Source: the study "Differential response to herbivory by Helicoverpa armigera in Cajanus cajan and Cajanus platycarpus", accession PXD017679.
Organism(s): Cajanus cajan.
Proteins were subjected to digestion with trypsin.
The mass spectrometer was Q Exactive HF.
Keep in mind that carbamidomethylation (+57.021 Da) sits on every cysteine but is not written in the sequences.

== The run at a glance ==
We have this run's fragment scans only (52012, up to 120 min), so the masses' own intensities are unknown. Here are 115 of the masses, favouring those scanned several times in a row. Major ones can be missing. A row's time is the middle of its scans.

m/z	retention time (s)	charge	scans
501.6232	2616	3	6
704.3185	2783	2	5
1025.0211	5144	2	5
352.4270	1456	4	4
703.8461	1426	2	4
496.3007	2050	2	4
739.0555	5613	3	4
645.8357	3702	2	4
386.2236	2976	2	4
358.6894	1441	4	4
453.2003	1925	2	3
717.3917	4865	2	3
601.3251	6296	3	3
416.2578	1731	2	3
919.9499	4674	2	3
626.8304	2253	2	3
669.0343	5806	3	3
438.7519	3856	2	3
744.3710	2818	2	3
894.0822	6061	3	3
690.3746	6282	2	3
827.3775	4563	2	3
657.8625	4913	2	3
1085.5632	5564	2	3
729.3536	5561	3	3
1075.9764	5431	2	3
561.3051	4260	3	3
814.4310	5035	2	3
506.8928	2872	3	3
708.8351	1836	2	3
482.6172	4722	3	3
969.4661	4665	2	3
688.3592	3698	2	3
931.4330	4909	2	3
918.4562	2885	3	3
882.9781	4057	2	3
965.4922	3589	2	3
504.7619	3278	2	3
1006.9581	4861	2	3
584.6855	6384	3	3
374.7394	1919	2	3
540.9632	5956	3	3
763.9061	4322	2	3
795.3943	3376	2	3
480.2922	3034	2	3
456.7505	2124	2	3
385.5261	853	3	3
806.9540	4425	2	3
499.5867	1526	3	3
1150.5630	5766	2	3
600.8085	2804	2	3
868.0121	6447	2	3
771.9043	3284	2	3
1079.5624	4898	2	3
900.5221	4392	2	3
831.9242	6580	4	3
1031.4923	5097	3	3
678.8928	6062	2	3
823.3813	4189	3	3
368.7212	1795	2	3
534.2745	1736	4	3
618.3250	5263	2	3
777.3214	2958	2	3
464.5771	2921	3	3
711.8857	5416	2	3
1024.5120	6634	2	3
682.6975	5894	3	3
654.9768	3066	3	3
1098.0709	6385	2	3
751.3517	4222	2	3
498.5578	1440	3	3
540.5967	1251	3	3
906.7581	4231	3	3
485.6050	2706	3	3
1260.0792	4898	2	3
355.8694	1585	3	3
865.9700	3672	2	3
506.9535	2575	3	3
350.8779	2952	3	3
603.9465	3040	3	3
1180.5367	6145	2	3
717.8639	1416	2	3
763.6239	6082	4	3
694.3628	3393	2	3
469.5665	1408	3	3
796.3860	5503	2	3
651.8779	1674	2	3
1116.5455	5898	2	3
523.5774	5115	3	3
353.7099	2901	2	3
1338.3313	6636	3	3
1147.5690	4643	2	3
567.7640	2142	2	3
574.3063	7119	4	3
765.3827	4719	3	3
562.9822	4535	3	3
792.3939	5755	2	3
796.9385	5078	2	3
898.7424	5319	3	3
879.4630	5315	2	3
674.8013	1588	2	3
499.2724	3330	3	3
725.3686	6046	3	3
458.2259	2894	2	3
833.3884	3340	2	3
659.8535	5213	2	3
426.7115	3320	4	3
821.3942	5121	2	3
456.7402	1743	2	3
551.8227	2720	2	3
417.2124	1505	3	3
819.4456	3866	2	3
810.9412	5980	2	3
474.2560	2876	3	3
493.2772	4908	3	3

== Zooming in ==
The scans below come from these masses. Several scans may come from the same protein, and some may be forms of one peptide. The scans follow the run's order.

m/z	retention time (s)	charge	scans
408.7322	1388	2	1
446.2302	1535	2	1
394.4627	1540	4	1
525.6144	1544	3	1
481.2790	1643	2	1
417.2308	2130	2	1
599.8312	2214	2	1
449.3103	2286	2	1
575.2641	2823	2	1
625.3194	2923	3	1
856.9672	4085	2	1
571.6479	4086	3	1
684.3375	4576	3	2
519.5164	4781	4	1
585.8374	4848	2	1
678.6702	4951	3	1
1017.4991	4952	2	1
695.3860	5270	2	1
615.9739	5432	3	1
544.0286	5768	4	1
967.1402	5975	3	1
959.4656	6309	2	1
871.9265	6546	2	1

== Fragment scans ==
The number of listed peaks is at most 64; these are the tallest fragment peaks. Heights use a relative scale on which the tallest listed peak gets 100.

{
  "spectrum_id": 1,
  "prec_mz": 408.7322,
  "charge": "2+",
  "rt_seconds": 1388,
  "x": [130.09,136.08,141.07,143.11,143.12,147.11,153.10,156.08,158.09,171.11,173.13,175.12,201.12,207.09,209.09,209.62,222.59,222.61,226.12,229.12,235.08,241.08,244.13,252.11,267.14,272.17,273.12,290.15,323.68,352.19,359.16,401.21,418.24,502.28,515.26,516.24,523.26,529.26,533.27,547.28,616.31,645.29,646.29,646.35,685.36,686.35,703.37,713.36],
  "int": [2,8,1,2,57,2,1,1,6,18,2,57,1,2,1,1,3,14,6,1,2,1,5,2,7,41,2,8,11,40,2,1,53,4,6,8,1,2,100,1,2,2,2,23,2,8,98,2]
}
Interpreted peaks: y1 175.12, y2 290.15, y3 418.24, y4 533.27, y4²⁺ 267.14, y5 646.35, y5²⁺ 323.68, y6 703.37, y6²⁺ 352.19, b2 171.11, y1-NH3 158.09, y2-NH3 273.12, y3-NH3 401.21, y4-H2O 515.26, y4-NH3 516.24, y6-H2O 685.36, y6-NH3 686.35, b2-H2O 153.10, a2 143.12, int(ID-CO) 201.12, int(ID) 229.12, int(DK) 244.13, int(DKD) 359.16
Proposed peptide: LGIDKDR
Chance of being right: 99%
Alternatives: -
Source protein: glycine--tRNA ligase (KK1_019705, A0A151TDH7)

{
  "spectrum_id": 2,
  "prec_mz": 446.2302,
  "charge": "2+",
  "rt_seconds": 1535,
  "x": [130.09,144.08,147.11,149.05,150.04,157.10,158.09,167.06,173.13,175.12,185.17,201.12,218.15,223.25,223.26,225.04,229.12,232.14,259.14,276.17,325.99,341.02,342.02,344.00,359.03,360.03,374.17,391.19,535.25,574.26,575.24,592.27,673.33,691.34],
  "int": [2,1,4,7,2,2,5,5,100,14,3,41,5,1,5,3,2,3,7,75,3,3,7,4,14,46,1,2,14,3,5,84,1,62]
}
Interpreted peaks: y1 175.12, y2 276.17, y3 391.19, y5 535.25, y6 592.27, y7 691.34, b2 201.12, y1-NH3 158.09, y2-NH3 259.14, y3-NH3 374.17, y6-H2O 574.26, y6-NH3 575.24, y7-H2O 673.33, a2 173.13, int(VG) 157.10
Proposed peptide: SLVGGSDTR
Chance of being right: 99%
Alternatives: -
Source protein: glycine--tRNA ligase (KK1_019705, A0A151TDH7)

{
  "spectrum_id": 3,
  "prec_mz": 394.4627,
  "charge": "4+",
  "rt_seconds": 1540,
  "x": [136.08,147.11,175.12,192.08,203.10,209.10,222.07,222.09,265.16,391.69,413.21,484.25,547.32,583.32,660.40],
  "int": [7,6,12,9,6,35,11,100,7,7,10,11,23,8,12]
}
Interpreted peaks: y1 147.11, y3 413.21, y4 484.25, y5 583.32, y7³⁺ 265.16, b2 209.10, b8²⁺ 391.69
Proposed peptide: AHSDKSGVPLVAHEK
Chance of being right: 90%
Alternatives: -
Source protein: glycine--tRNA ligase (KK1_019705, A0A151TDH7)

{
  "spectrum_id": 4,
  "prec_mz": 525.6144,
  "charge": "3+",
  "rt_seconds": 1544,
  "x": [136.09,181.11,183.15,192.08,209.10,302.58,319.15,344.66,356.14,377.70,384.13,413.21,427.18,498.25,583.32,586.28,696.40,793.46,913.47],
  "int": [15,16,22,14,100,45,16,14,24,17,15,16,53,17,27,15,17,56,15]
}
Same neutral mass as scan 3, in a different charge state and at about the same time. Recurring here: scan 3's b2, y3 and y5.
Interpreted peaks: y3 413.21, y5 583.32, y6 696.40, y7 793.46, b2 209.10, a2 181.11
Proposed peptide: AHSDKSGVPLVAHEK
Chance of being right: 90%
Alternatives: -
Source protein: glycine--tRNA ligase (KK1_019705, A0A151TDH7)

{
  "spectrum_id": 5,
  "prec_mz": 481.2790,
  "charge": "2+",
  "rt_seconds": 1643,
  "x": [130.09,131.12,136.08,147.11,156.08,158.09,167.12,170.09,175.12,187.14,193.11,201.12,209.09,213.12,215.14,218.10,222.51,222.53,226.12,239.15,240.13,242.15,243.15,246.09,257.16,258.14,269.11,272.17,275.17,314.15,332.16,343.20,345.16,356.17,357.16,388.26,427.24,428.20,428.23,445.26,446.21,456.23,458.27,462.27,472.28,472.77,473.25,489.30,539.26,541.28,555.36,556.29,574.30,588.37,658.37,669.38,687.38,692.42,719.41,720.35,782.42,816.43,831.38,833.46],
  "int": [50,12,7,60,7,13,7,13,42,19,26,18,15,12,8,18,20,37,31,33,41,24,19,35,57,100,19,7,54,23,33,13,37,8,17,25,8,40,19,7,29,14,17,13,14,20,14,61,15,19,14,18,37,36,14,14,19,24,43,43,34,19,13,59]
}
Interpreted peaks: y1 147.11, y2 275.17, y3 388.26, y4 489.30, y5 588.37, y6 719.41, y7 833.46, b2 243.15, b4 473.25, b5 574.30, b6 687.38, y1-NH3 130.09, y2-H2O 257.16, y2-NH3 258.14, y7-NH3 816.43, b2-NH3 226.12, b3-H2O 356.17, b3-NH3 357.16, b4-NH3 456.23, b5-H2O 556.29, b6-H2O 669.38, a4 445.26, precursor-H2O²⁺ 472.28, precursor-NH3²⁺ 472.77, int(TI-CO) 187.14, int(VT) 201.12, int(TI) 215.14, int(NM-CO) 218.10, int(IQ) 242.15, int(NM) 246.09, int(MVT-H2O) 314.15, int(MVT) 332.16, int(TIQ) 343.20, int(NMV) 345.16, int(NMVT) 446.21
Proposed peptide: KNMVTIQK
Chance of being right: 99%
Alternatives: -
Source protein: glycine--tRNA ligase (KK1_019705, A0A151TDH7)

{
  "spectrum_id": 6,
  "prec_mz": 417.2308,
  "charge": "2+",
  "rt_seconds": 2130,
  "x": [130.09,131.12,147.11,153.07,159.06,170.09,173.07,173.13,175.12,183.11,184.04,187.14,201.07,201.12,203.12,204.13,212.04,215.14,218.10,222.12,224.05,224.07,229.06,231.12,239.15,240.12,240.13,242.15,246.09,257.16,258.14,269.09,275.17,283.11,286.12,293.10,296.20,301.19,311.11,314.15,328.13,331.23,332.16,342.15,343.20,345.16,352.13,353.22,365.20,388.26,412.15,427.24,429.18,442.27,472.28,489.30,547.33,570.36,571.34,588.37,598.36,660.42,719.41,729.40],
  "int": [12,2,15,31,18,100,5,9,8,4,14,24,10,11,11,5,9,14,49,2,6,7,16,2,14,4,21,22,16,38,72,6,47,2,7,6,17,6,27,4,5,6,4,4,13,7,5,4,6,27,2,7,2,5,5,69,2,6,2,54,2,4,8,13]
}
Against scan 5, the neutral mass is about 128.10 Da lighter. Shared peaks include scan 5's y1, y2, y3, y4, y5 and y6. Moved by the same mass: that scan's b4 to 345.16 (b3 here).
Interpreted peaks: y1 147.11, y2 275.17, y3 388.26, y4 489.30, y5 588.37, y6 719.41, b2 246.09, b3 345.16, y1-NH3 130.09, y2-H2O 257.16, y2-NH3 258.14, y4-NH3 472.28, y5-H2O 570.36, y5-NH3 571.34, b2-NH3 229.06, b3-NH3 328.13, b4-NH3 429.18, a2 218.10, int(VT-CO) 173.13, int(VT-H2O) 183.11, int(TI-CO) 187.14, int(VT) 201.12, int(MV-CO) 203.12, int(TI) 215.14, int(MV) 231.12, int(IQ) 242.15, int(MVT-H2O) 314.15, int(MVT) 332.16, int(TIQ) 343.20, int(VTIQ) 442.27
Proposed peptide: NMVTIQK
Chance of being right: 99%
Alternatives: -
Source protein: glycine--tRNA ligase (KK1_019705, A0A151TDH7)

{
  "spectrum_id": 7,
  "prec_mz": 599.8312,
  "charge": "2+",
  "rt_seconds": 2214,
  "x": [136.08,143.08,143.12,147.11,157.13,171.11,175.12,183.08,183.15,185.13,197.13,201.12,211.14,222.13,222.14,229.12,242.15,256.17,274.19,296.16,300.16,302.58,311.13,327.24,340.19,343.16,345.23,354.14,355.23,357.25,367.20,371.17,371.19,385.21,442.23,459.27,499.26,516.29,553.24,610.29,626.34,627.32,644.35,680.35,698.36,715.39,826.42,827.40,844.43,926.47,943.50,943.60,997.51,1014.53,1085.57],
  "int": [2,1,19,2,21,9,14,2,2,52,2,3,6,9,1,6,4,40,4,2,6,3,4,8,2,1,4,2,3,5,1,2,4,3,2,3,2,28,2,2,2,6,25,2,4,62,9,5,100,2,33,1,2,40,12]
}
Interpreted peaks: y1 175.12, y2 274.19, y3 345.23, y4 459.27, y5 516.29, y6 644.35, y7 715.39, y8 844.43, y9 943.50, y10 1014.53, y11 1085.57, b2 185.13, b3 256.17, b4 355.23, y5-NH3 499.26, y6-NH3 627.32, y7-NH3 698.36, y8-H2O 826.42, y8-NH3 827.40, y9-NH3 926.47, y10-NH3 997.51, a2 157.13, a4 327.24, int(AA) 143.08, int(AV-CO) 143.12, int(AV) 171.11, int(VE-CO) 201.12, int(VE) 229.12, int(AAV) 242.15, int(AVE) 300.16, int(AQGN) 371.17, int(AAVE) 371.19
Proposed peptide: LAAVEAQGNAVR
Chance of being right: 99%
Alternatives: -
Source protein: glycine--tRNA ligase (KK1_019705, A0A151TDH7)

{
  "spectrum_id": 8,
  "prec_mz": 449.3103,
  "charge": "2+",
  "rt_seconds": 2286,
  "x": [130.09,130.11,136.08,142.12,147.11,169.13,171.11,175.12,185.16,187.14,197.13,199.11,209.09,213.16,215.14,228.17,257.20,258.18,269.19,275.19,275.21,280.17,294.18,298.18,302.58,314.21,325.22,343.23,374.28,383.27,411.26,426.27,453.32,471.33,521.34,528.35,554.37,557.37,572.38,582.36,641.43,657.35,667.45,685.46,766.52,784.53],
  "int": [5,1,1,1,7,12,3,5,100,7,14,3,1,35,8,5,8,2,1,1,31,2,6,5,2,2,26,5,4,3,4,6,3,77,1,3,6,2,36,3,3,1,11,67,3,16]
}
Interpreted peaks: y1 147.11, y2 275.21, y3 374.28, y4 471.33, y5 572.38, y6 685.46, y6²⁺ 343.23, y7 784.53, b2 213.16, y1-NH3 130.09, y2-H2O 257.20, y2-NH3 258.18, y4-H2O 453.32, y5-H2O 554.37, y6-H2O 667.45, y7-H2O 766.52, a2 185.16, int(PV-CO) 169.13, int(TP-CO) 171.11, int(IT-CO) 187.14, int(PV) 197.13, int(TP) 199.11, int(IT) 215.14, int(VK) 228.17, int(TPV-H2O) 280.17, int(TPV) 298.18, int(VIT) 314.21, int(PVK) 325.22, int(VITP) 411.26, int(TPVK) 426.27
Proposed peptide: LVITPVKK
Chance of being right: 99%
Alternatives: -
Source protein: glycine--tRNA ligase (KK1_019705, A0A151TDH7)

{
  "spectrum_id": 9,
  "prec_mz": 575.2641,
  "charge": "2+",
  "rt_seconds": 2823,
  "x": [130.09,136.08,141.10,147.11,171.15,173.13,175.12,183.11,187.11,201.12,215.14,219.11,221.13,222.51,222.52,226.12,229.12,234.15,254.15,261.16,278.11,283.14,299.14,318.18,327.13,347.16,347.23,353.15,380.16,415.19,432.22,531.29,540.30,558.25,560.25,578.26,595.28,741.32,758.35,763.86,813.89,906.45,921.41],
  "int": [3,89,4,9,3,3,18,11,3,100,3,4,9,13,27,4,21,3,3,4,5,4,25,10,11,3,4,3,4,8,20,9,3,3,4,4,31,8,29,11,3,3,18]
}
Interpreted peaks: y1 147.11, y2 261.16, y3 318.18, y4 432.22, y5 595.28, y6 758.35, y7 921.41, b2 229.12, y1-NH3 130.09, y4-NH3 415.19, y5-NH3 578.26, y6-NH3 741.32, a2 201.12, int(YN) 278.11, int(YY-CO) 299.14, int(YY) 327.13, Y immonium 136.08
Proposed peptide: DLYYYNGNK
Chance of being right: 99%
Alternatives: -
Source protein: glycine--tRNA ligase (KK1_019705, A0A151TDH7)

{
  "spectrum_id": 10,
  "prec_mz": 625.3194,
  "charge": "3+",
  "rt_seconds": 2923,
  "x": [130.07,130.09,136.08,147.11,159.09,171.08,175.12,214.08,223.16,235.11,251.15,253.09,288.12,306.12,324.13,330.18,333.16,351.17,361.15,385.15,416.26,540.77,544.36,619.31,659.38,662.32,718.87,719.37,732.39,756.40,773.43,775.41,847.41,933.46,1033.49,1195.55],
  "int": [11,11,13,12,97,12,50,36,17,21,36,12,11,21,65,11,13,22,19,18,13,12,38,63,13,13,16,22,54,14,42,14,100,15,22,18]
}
Interpreted peaks: y1 175.12, y3 416.26, y4 544.36, y5 659.38, y6 773.43, y7 933.46, y8²⁺ 540.77, y9 1195.55, y10²⁺ 662.32, y11²⁺ 718.87, y12²⁺ 775.41, b3 324.13, y6-NH3 756.40, b3-H2O 306.12, precursor-NH3³⁺ 619.31, int(HL-CO) 223.16, int(HL) 251.15, int(DH) 253.09, y11²⁺ isotope 719.37
Proposed peptide: ADHLLKDFCNDKLQR picked at isotope +1
Chance of being right: 99%
Alternatives: -
Source protein: glycine--tRNA ligase (KK1_019705, A0A151TDH7)

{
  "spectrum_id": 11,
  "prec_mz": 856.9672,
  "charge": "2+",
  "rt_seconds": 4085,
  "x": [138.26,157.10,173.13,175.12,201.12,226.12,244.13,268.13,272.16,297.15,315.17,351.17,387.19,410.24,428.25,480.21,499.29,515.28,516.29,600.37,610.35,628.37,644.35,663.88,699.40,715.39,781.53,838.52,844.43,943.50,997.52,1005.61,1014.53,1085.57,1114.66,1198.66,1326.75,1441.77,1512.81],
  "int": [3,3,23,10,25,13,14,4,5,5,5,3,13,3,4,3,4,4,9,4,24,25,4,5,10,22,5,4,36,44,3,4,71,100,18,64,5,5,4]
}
Compared with scan 7, this peptide measures about 514.27 Da heavier. Recurring here: that scan's y1, y5, y6, y7, y8, y9, y10 and y11. Moved by the same mass: scan 7's b2 to 699.40 (b7 here).
Interpreted peaks: y1 175.12, y5 516.29, y6 644.35, y7 715.39, y8 844.43, y9 943.50, y10 1014.53, y11 1085.57, y12 1198.66, y13 1326.75, y13²⁺ 663.88, y14 1441.77, y15 1512.81, b2 201.12, b3 272.16, b4 387.19, b5 515.28, b6 628.37, b7 699.40, b6-H2O 610.35, a2 173.13, a6 600.37, int(DK) 244.13, int(ADK) 315.17, int(LADK) 428.25
Proposed peptide: SLADKLAAVEAQGNAVR
Chance of being right: 99%
Alternatives: -
Source protein: glycine--tRNA ligase (KK1_019705, A0A151TDH7)

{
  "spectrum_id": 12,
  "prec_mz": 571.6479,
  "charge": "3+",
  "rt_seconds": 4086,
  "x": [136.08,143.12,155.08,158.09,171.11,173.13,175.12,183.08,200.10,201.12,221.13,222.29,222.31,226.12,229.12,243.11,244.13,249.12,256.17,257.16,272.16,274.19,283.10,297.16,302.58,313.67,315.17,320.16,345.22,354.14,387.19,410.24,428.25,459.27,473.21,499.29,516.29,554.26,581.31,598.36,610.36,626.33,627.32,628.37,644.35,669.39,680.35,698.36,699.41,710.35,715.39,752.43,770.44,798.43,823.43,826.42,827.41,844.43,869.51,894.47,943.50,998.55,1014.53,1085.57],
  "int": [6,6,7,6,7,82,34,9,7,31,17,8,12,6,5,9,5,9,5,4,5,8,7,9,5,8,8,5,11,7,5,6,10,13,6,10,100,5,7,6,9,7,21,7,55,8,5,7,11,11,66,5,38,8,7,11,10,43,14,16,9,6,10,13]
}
The same neutral mass as scan 11, at another charge and at about the same time. Shared peaks include that scan's y1, y5, y6, y7, y8, y9, y10 and y11.
Interpreted peaks: y1 175.12, y2 274.19, y3 345.22, y4 459.27, y5 516.29, y6 644.35, y7 715.39, y8 844.43, y9 943.50, y10 1014.53, y11 1085.57, b2 201.12, b3 272.16, b4 387.19, b6 628.37, b7 699.41, b8 770.44, b9 869.51, b10 998.55, y1-NH3 158.09, y2-NH3 257.16, y6-NH3 627.32, y7-NH3 698.36, y8-H2O 826.42, y8-NH3 827.41, b6-H2O 610.36, b8-H2O 752.43, a2 173.13, int(AV-CO) 143.12, int(AV) 171.11, int(AQ) 200.10, int(VE) 229.12, int(GNA) 243.11, int(DK) 244.13, int(LAA) 256.17, int(ADK) 315.17, int(LADK) 428.25
Proposed peptide: SLADKLAAVEAQGNAVR
Chance of being right: 99%
Alternatives: -
Source protein: glycine--tRNA ligase (KK1_019705, A0A151TDH7)

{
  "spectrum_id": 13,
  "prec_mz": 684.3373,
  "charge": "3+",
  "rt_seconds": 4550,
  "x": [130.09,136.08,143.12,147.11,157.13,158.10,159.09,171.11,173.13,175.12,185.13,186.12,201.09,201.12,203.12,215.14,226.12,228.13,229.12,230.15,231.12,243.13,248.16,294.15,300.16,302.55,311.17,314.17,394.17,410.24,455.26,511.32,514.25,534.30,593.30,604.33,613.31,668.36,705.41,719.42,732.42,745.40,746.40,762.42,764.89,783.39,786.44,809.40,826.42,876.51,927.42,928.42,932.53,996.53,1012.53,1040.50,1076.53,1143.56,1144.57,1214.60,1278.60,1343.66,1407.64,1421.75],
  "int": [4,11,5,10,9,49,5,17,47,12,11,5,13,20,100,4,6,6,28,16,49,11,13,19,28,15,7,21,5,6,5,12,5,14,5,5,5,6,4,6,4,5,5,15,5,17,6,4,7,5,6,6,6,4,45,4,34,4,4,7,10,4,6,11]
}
Interpreted peaks: y1 147.11, y2 294.15, y5 593.30, y9 1076.53, y11 1278.60, y12 1407.64, b2 231.12, y1-NH3 130.09, y2-CH4SO 230.15, y7-CH4SO 786.44, y9-CH4SO 1012.53, y11-CH4SO 1214.60, y12-CH4SO 1343.66, a2 203.12, int(VEA) 300.16, int(EAL) 314.17, int(PEKEAL) 668.36
Proposed peptide: MVVEALEAMPEKEALDM(+15.99)K picked at isotope +1
Chance of being right: 80%
Alternatives: -
Source protein: glycine--tRNA ligase (KK1_019705, A0A151TDH7), if the peptide is right

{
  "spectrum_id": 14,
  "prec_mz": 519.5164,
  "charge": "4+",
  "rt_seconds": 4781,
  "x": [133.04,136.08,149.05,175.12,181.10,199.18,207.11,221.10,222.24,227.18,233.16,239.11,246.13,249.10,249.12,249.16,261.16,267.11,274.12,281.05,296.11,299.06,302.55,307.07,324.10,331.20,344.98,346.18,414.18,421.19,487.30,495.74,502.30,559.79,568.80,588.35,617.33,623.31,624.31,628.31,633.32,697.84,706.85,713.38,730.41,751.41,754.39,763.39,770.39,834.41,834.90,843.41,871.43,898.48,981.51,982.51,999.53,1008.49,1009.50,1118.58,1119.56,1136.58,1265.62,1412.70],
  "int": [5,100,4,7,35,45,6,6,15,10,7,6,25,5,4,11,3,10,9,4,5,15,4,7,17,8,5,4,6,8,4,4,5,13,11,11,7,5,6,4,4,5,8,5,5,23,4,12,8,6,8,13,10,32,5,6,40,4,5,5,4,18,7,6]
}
Interpreted peaks: y3 331.20, y4 487.30, y5 588.35, y6 751.41, y7 898.48, y8 999.53, y9 1136.58, y9²⁺ 568.80, y10 1265.62, y10²⁺ 633.32, y11 1412.70, y11²⁺ 706.85, y12²⁺ 763.39, y13²⁺ 843.41, b2 227.18, y8-H2O 981.51, y8-NH3 982.51, y9-H2O 1118.58, y9-NH3 1119.56, y9-H2O²⁺ 559.79, y10-H2O²⁺ 624.31, y11-H2O²⁺ 697.84, y12-H2O²⁺ 754.39, y13-H2O²⁺ 834.41, y13-NH3²⁺ 834.90, a2 199.18, int(HT-H2O) 221.10, int(LF-CO) 233.16, int(HT) 239.11, int(CL-CO) 246.13, int(EH-H2O) 249.10, int(TF) 249.12, int(LF) 261.16, int(EH) 267.11, int(CL) 274.12, int(YC-CO) 296.11, int(YC) 324.10, int(FEH) 414.18, int(CLF) 421.19, C(cam) immonium 133.04, Y immonium 136.08
Proposed peptide: IIYCLFEHTFYTRPSK
Chance of being right: 99%
Alternatives: -
Source protein: glycine--tRNA ligase (KK1_019705, A0A151TDH7)

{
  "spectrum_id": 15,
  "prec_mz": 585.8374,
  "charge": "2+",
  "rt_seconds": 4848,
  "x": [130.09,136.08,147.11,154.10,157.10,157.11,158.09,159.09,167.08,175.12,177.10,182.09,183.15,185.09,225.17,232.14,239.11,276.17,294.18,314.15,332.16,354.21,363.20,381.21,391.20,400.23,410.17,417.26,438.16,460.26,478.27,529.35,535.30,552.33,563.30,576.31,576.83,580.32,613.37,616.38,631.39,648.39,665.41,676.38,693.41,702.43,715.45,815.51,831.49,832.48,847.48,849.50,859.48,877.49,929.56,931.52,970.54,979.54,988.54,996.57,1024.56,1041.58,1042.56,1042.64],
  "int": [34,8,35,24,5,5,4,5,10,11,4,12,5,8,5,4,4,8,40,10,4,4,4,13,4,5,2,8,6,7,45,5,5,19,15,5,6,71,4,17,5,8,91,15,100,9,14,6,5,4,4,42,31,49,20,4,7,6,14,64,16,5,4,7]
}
Interpreted peaks: y1 147.11, y2 294.18, y3 381.21, y4 478.27, b3 417.26, b4 580.32, b5 693.41, b7 877.49, b8 1024.56, y1-NH3 130.09, y2-H2O 276.17, y3-H2O 363.20, y4-H2O 460.26, b3-NH3 400.23, b4-NH3 563.30, b5-NH3 676.38, b7-H2O 859.48, a4 552.33, a5 665.41, a7 849.50, a8 996.57, int(PS-CO) 157.10, int(PS-H2O) 167.08, int(PS) 185.09, int(PSF-H2O) 314.15, int(PSF) 332.16, Y immonium 136.08
Proposed peptide: RLFYIPSFK
Chance of being right: 99%
Alternatives: -
Source protein: glycine--tRNA ligase (KK1_019705, A0A151TDH7)

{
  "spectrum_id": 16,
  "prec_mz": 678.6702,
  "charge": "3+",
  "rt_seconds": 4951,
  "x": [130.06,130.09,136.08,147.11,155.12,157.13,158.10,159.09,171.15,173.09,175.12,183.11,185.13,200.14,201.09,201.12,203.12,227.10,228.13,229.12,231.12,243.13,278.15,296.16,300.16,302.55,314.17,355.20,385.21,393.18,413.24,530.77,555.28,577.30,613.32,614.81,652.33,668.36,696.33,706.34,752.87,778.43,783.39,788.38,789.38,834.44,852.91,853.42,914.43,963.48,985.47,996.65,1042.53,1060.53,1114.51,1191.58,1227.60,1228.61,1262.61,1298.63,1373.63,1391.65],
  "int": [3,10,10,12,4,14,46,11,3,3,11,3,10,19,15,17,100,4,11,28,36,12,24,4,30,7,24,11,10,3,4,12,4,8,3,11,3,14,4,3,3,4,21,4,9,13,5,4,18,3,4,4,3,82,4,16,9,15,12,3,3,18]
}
Interpreted peaks: y1 147.11, y2 278.15, y3 393.18, y5 577.30, y6 706.34, y7 834.44, y8 963.48, y9 1060.53, y9²⁺ 530.77, y10 1191.58, y11 1262.61, y12 1391.65, y12²⁺ 696.33, y13²⁺ 752.87, y14²⁺ 788.38, y15²⁺ 852.91, b2 231.12, y1-NH3 130.09, y9-H2O 1042.53, y12-H2O 1373.63, a2 203.12, int(AL-CO) 157.13, int(EA-CO) 173.09, int(AL) 185.13, int(EA) 201.09, int(VE-CO) 201.12, int(PE) 227.10, int(VE) 229.12, int(LE) 243.13, int(EAL-H2O) 296.16, int(VEA) 300.16, int(EAL) 314.17, int(PEK) 355.20, int(ALEA) 385.21, int(VEAL) 413.24, int(PEKEA) 555.28, int(PEKEAL) 668.36
Proposed peptide: MVVEALEAMPEKEALDMK
Chance of being right: 99%
Alternatives: -
Source protein: glycine--tRNA ligase (KK1_019705, A0A151TDH7)

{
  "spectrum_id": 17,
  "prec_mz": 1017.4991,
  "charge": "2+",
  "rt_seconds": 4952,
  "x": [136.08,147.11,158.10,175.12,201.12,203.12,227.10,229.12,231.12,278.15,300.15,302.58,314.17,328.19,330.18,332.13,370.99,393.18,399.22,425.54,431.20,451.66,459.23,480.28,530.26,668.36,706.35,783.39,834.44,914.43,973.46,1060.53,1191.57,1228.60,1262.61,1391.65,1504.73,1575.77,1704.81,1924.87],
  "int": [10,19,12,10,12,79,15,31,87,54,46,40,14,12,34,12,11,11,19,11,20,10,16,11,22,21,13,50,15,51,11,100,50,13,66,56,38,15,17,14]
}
Same neutral mass as scan 16, at another charge and at about the same time. Shared peaks include that scan's y2, y3, y6, y7, y9, y10, y11 and y12.
Interpreted peaks: y1 147.11, y2 278.15, y3 393.18, y6 706.35, y7 834.44, y9 1060.53, y10 1191.57, y11 1262.61, y12 1391.65, y13 1504.73, y14 1575.77, y15 1704.81, b2 231.12, b3 330.18, b4 459.23, b5 530.26, a2 203.12, int(VE-CO) 201.12, int(PE) 227.10, int(VE) 229.12, int(VEA) 300.15, int(EAL) 314.17, int(VVE) 328.19, int(EAM) 332.13, int(VVEA) 399.22, int(ALDM) 431.20, int(PEKEAL) 668.36
Proposed peptide: MVVEALEAMPEKEALDMK
Chance of being right: 99%
Alternatives: -
Source protein: glycine--tRNA ligase (KK1_019705, A0A151TDH7)

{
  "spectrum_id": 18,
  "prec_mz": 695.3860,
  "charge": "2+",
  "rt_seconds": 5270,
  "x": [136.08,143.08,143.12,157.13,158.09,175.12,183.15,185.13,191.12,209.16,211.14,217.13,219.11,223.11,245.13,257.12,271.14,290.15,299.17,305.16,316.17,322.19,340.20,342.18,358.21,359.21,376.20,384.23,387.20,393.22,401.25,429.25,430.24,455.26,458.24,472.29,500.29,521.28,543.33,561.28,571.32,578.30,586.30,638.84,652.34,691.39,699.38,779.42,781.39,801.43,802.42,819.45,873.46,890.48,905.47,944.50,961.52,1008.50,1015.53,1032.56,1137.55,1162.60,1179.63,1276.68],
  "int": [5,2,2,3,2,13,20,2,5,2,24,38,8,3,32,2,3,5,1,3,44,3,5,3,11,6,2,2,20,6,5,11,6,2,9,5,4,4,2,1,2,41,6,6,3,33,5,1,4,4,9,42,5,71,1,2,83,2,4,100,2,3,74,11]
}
Interpreted peaks: y1 175.12, y2 322.19, y3 393.22, y4 521.28, y5 578.30, y6 691.39, y7 819.45, y8 890.48, y9 961.52, y10 1032.56, y11 1179.63, y12 1276.68, y12²⁺ 638.84, b2 211.14, b3 358.21, b4 429.25, b5 500.29, b6 571.32, b7 699.38, y1-NH3 158.09, y2-NH3 305.16, y3-NH3 376.20, y5-NH3 561.28, y7-NH3 802.42, y8-NH3 873.46, y9-NH3 944.50, y10-NH3 1015.53, y11-NH3 1162.60, b3-H2O 340.20, a2 183.15, a4 401.25, a5 472.29, a6 543.33, int(AA) 143.08, int(FA-CO) 191.12, int(PF-CO) 217.13, int(FA) 219.11, int(PF) 245.13, int(GQA) 257.12, int(AAQ) 271.14, int(FAA) 290.15, int(QIG) 299.17, int(PFA) 316.17, int(AAAQ) 342.18, int(AAQI) 384.23, int(PFAA) 387.20, int(PFAAA) 458.24, int(PFAAAQ) 586.30
Proposed peptide: LPFAAAQIGQAFR
Chance of being right: 99%
Alternatives: -
Source protein: glycine--tRNA ligase (KK1_019705, A0A151TDH7)

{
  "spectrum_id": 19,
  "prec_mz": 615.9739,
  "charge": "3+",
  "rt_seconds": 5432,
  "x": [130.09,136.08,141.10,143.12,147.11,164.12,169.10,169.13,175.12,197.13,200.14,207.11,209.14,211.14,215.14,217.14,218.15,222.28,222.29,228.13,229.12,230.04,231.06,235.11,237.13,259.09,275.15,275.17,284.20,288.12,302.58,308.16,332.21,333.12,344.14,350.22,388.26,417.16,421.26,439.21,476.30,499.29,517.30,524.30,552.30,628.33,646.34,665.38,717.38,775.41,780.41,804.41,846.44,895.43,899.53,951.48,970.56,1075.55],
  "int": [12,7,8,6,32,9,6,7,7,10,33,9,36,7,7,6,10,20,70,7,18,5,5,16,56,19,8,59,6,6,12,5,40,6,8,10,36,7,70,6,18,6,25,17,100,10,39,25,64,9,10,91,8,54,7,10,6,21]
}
Interpreted peaks: y1 147.11, y2 218.15, y3 275.17, y4 388.26, y5 517.30, y6 646.34, y7 717.38, y8 804.41, y9 951.48, b2 237.13, b3 350.22, b4 421.26, b5 552.30, b6 665.38, b7 780.41, b8 895.43, y1-NH3 130.09, y2-H2O 200.14, y5-H2O 499.29, y6-H2O 628.33, b3-H2O 332.21, b8-H2O²⁺ 439.21, a2 209.14, a5 524.30, int(FS-CO) 207.11, int(LD) 229.12, int(DD) 231.06, int(FS) 235.11, int(EE) 259.09, int(VLA) 284.20, int(SAE) 288.12, int(LDD) 344.14, int(SAEE) 417.16
Proposed peptide: HVLAMLDDFSAEELGAK
Chance of being right: 99%
Alternatives: -
Source protein: glycine--tRNA ligase (KK1_019705, A0A151TDH7)

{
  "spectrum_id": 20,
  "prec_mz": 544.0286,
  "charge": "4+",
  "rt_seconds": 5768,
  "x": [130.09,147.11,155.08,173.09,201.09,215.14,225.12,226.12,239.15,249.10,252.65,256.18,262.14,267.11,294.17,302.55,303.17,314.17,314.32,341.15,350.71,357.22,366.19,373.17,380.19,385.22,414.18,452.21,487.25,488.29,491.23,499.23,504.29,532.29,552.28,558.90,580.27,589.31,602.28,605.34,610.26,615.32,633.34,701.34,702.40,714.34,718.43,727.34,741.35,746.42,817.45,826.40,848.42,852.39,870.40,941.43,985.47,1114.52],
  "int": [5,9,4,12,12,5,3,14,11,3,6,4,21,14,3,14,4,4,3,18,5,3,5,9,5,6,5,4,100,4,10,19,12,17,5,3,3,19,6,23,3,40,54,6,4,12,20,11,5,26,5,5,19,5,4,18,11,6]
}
Interpreted peaks: y1 147.11, y2 262.14, y4 487.25, y5 602.28, y6 701.34, y7 848.42, y8 985.47, y9 1114.52, y12²⁺ 714.34, b2 256.18, b3 385.22, b4 532.29, b5 633.34, b6 746.42, b7 817.45, y1-NH3 130.09, y3-NH3 373.17, b2-NH3 239.15, b5-H2O 615.32, a3 357.22, a4 504.29, a5 605.34, a6 718.43, int(AE-CO) 173.09, int(AE) 201.09, int(TL) 215.14, int(PQ) 226.12, int(EH-H2O) 249.10, int(EH) 267.11, int(LAE) 314.17, int(DPQ) 341.15, int(IEH) 380.19, int(EHF) 414.18, int(HFVD) 499.23
Proposed peptide: VREFTLAEIEHFVDPQDK
Chance of being right: 99%
Alternatives: -
Source protein: glycine--tRNA ligase (KK1_019705, A0A151TDH7)

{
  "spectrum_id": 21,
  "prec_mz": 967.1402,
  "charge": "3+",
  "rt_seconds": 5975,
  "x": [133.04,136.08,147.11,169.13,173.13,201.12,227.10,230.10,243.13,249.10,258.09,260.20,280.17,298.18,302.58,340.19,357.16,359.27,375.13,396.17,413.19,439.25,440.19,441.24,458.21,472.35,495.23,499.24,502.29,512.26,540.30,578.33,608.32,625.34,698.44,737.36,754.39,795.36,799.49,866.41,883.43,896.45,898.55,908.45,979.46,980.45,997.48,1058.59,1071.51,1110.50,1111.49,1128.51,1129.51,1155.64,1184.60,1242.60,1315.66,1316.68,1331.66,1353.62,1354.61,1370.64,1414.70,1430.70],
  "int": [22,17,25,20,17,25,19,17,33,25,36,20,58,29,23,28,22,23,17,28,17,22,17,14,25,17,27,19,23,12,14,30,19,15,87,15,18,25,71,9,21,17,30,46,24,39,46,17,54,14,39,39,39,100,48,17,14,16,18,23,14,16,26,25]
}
Interpreted peaks: y1 147.11, y2 260.20, y3 359.27, y4 472.35, y6 698.44, y7 799.49, y8 898.55, y9 1058.59, y10 1155.64, y10²⁺ 578.33, y11 1315.66, y12 1430.70, b3 413.19, b4 512.26, b5 625.34, b6 754.39, b7 883.43, b8 997.48, b8²⁺ 499.24, b9 1128.51, b11 1370.64, y19-NH3²⁺ 1129.51, b2-NH3 249.10, b3-NH3 396.17, b4-NH3 495.23, b5-NH3 608.32, b6-NH3 737.36, b7-NH3 866.41, b8-H2O 979.46, b8-NH3 980.45, b9-H2O 1110.50, b9-NH3 1111.49, b11-NH3 1353.62, int(VT-CO) 173.13, int(VT) 201.12, int(PE) 227.10, int(CP-CO) 230.10, int(LE) 243.13, int(CP) 258.09, int(VTP-H2O) 280.17, int(VTP) 298.18, int(PEI) 340.19, int(PCV) 357.16, int(ENM) 375.13, int(PEIV) 439.25, int(TPEI) 441.24, int(PCVT) 458.21, C(cam) immonium 133.04
Proposed peptide: QHFVLEENMLEVDCPCVTPEIVLK
Chance of being right: 99%
Alternatives: -
Source protein: glycine--tRNA ligase (KK1_019705, A0A151TDH7)

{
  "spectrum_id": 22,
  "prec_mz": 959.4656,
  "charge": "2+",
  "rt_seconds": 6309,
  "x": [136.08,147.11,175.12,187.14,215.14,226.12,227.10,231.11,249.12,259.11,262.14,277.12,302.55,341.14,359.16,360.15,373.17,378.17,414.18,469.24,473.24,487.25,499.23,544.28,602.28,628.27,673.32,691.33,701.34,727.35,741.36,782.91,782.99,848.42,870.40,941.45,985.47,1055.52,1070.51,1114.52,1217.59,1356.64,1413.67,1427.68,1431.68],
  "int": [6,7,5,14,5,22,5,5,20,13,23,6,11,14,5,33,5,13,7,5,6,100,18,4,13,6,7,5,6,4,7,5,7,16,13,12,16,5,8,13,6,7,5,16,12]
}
Compared with scan 20, the neutral mass is about 255.17 Da lighter. The peaks in common include scan 20's y1, y2, y4, y5, y6, y7, y8 and y9. Shifted by that mass: scan 20's b4 to 277.12 (b2 here), b5 to 378.17 (b3 here).
Interpreted peaks: y1 147.11, y2 262.14, y4 487.25, y5 602.28, y6 701.34, y7 848.42, y8 985.47, y9 1114.52, y11 1356.64, y12 1427.68, b2 277.12, b3 378.17, b6 691.33, b9 1070.51, b10 1217.59, b12 1431.68, y3-NH3 373.17, y4-H2O 469.24, b2-H2O 259.11, b3-H2O 360.15, b4-H2O 473.24, b5-H2O 544.28, b6-H2O 673.32, b12-H2O 1413.67, a2 249.12, int(TL-CO) 187.14, int(TL) 215.14, int(PQ) 226.12, int(DPQ) 341.14, int(EHF) 414.18, int(HFVD) 499.23
Proposed peptide: EFTLAEIEHFVDPQDK
Chance of being right: 99%
Alternatives: -
Source protein: glycine--tRNA ligase (KK1_019705, A0A151TDH7)

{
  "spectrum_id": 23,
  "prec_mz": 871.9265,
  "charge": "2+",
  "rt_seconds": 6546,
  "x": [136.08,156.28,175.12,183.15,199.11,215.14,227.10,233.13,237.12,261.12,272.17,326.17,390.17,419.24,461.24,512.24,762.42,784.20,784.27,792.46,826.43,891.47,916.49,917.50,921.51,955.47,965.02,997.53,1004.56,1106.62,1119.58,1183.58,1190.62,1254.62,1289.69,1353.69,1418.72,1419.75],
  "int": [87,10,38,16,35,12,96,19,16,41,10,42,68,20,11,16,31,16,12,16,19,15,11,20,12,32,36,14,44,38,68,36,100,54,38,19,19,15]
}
Interpreted peaks: y1 175.12, y2 272.17, y3 419.24, y6 826.43, y7 955.47, y9 1183.58, y10 1254.62, y11 1353.69, b2 261.12, b3 390.17, y7-CH4SO 891.47, y8-CH4SO 1004.56, y9-CH4SO 1119.58, y10-CH4SO 1190.62, y11-CH4SO 1289.69, y12-CH4SO 1418.72, a2 233.13, int(PEV) 326.17, int(PEVAD) 512.24, Y immonium 136.08
Proposed peptide: YPEVADLEFLM(+15.99)FPR
Chance of being right: 99%
Alternatives: -
Source protein: glycine--tRNA ligase (KK1_019705, A0A151TDH7)

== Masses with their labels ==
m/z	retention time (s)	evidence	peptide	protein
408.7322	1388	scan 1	LGIDKDR	glycine--tRNA ligase (A0A151TDH7)
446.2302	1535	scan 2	SLVGGSDTR	glycine--tRNA ligase (A0A151TDH7)
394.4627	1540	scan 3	AHSDKSGVPLVAHEK	glycine--tRNA ligase (A0A151TDH7)
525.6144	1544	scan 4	AHSDKSGVPLVAHEK	glycine--tRNA ligase (A0A151TDH7)
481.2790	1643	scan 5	KNMVTIQK	glycine--tRNA ligase (A0A151TDH7)
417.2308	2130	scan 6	NMVTIQK	glycine--tRNA ligase (A0A151TDH7)
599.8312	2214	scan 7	LAAVEAQGNAVR	glycine--tRNA ligase (A0A151TDH7)
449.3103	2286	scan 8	LVITPVKK	glycine--tRNA ligase (A0A151TDH7)
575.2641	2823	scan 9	DLYYYNGNK	glycine--tRNA ligase (A0A151TDH7)
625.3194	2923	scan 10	ADHLLKDFCNDKLQR picked at isotope +1	glycine--tRNA ligase (A0A151TDH7)
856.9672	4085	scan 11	SLADKLAAVEAQGNAVR	glycine--tRNA ligase (A0A151TDH7)
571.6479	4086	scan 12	SLADKLAAVEAQGNAVR	glycine--tRNA ligase (A0A151TDH7)
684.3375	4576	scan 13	MVVEALEAMPEKEALDM(+15.99)K picked at isotope +1 (uncertain)	glycine--tRNA ligase (A0A151TDH7), if the peptide is right
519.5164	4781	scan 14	IIYCLFEHTFYTRPSK	glycine--tRNA ligase (A0A151TDH7)
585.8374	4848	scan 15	RLFYIPSFK	glycine--tRNA ligase (A0A151TDH7)
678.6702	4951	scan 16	MVVEALEAMPEKEALDMK	glycine--tRNA ligase (A0A151TDH7)
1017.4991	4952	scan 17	MVVEALEAMPEKEALDMK	glycine--tRNA ligase (A0A151TDH7)
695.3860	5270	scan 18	LPFAAAQIGQAFR	glycine--tRNA ligase (A0A151TDH7)
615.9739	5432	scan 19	HVLAMLDDFSAEELGAK	glycine--tRNA ligase (A0A151TDH7)
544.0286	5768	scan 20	VREFTLAEIEHFVDPQDK	glycine--tRNA ligase (A0A151TDH7)
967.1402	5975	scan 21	QHFVLEENMLEVDCPCVTPEIVLK	glycine--tRNA ligase (A0A151TDH7)
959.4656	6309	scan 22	EFTLAEIEHFVDPQDK	glycine--tRNA ligase (A0A151TDH7)
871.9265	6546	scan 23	YPEVADLEFLM(+15.99)FPR	glycine--tRNA ligase (A0A151TDH7)

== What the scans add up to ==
- Scans 1, 2, 3, 4, 5, 6, 7, 8, 9, 10, 11, 12, 14, 15, 16, 17, 18, 19, 20, 21, 22 and 23: 19 peptides of glycine--tRNA ligase (KK1_019705, A0A151TDH7). These scans cover residues 46-62, 94-102, 116-124, 152-175, 199-213, 227-243, 296-317, 329-346, 351-364, 406-412, 457-471, 481-488, 500-517, 541-548 and 572-587 of its 718 residues. Scan 13 may belong here too.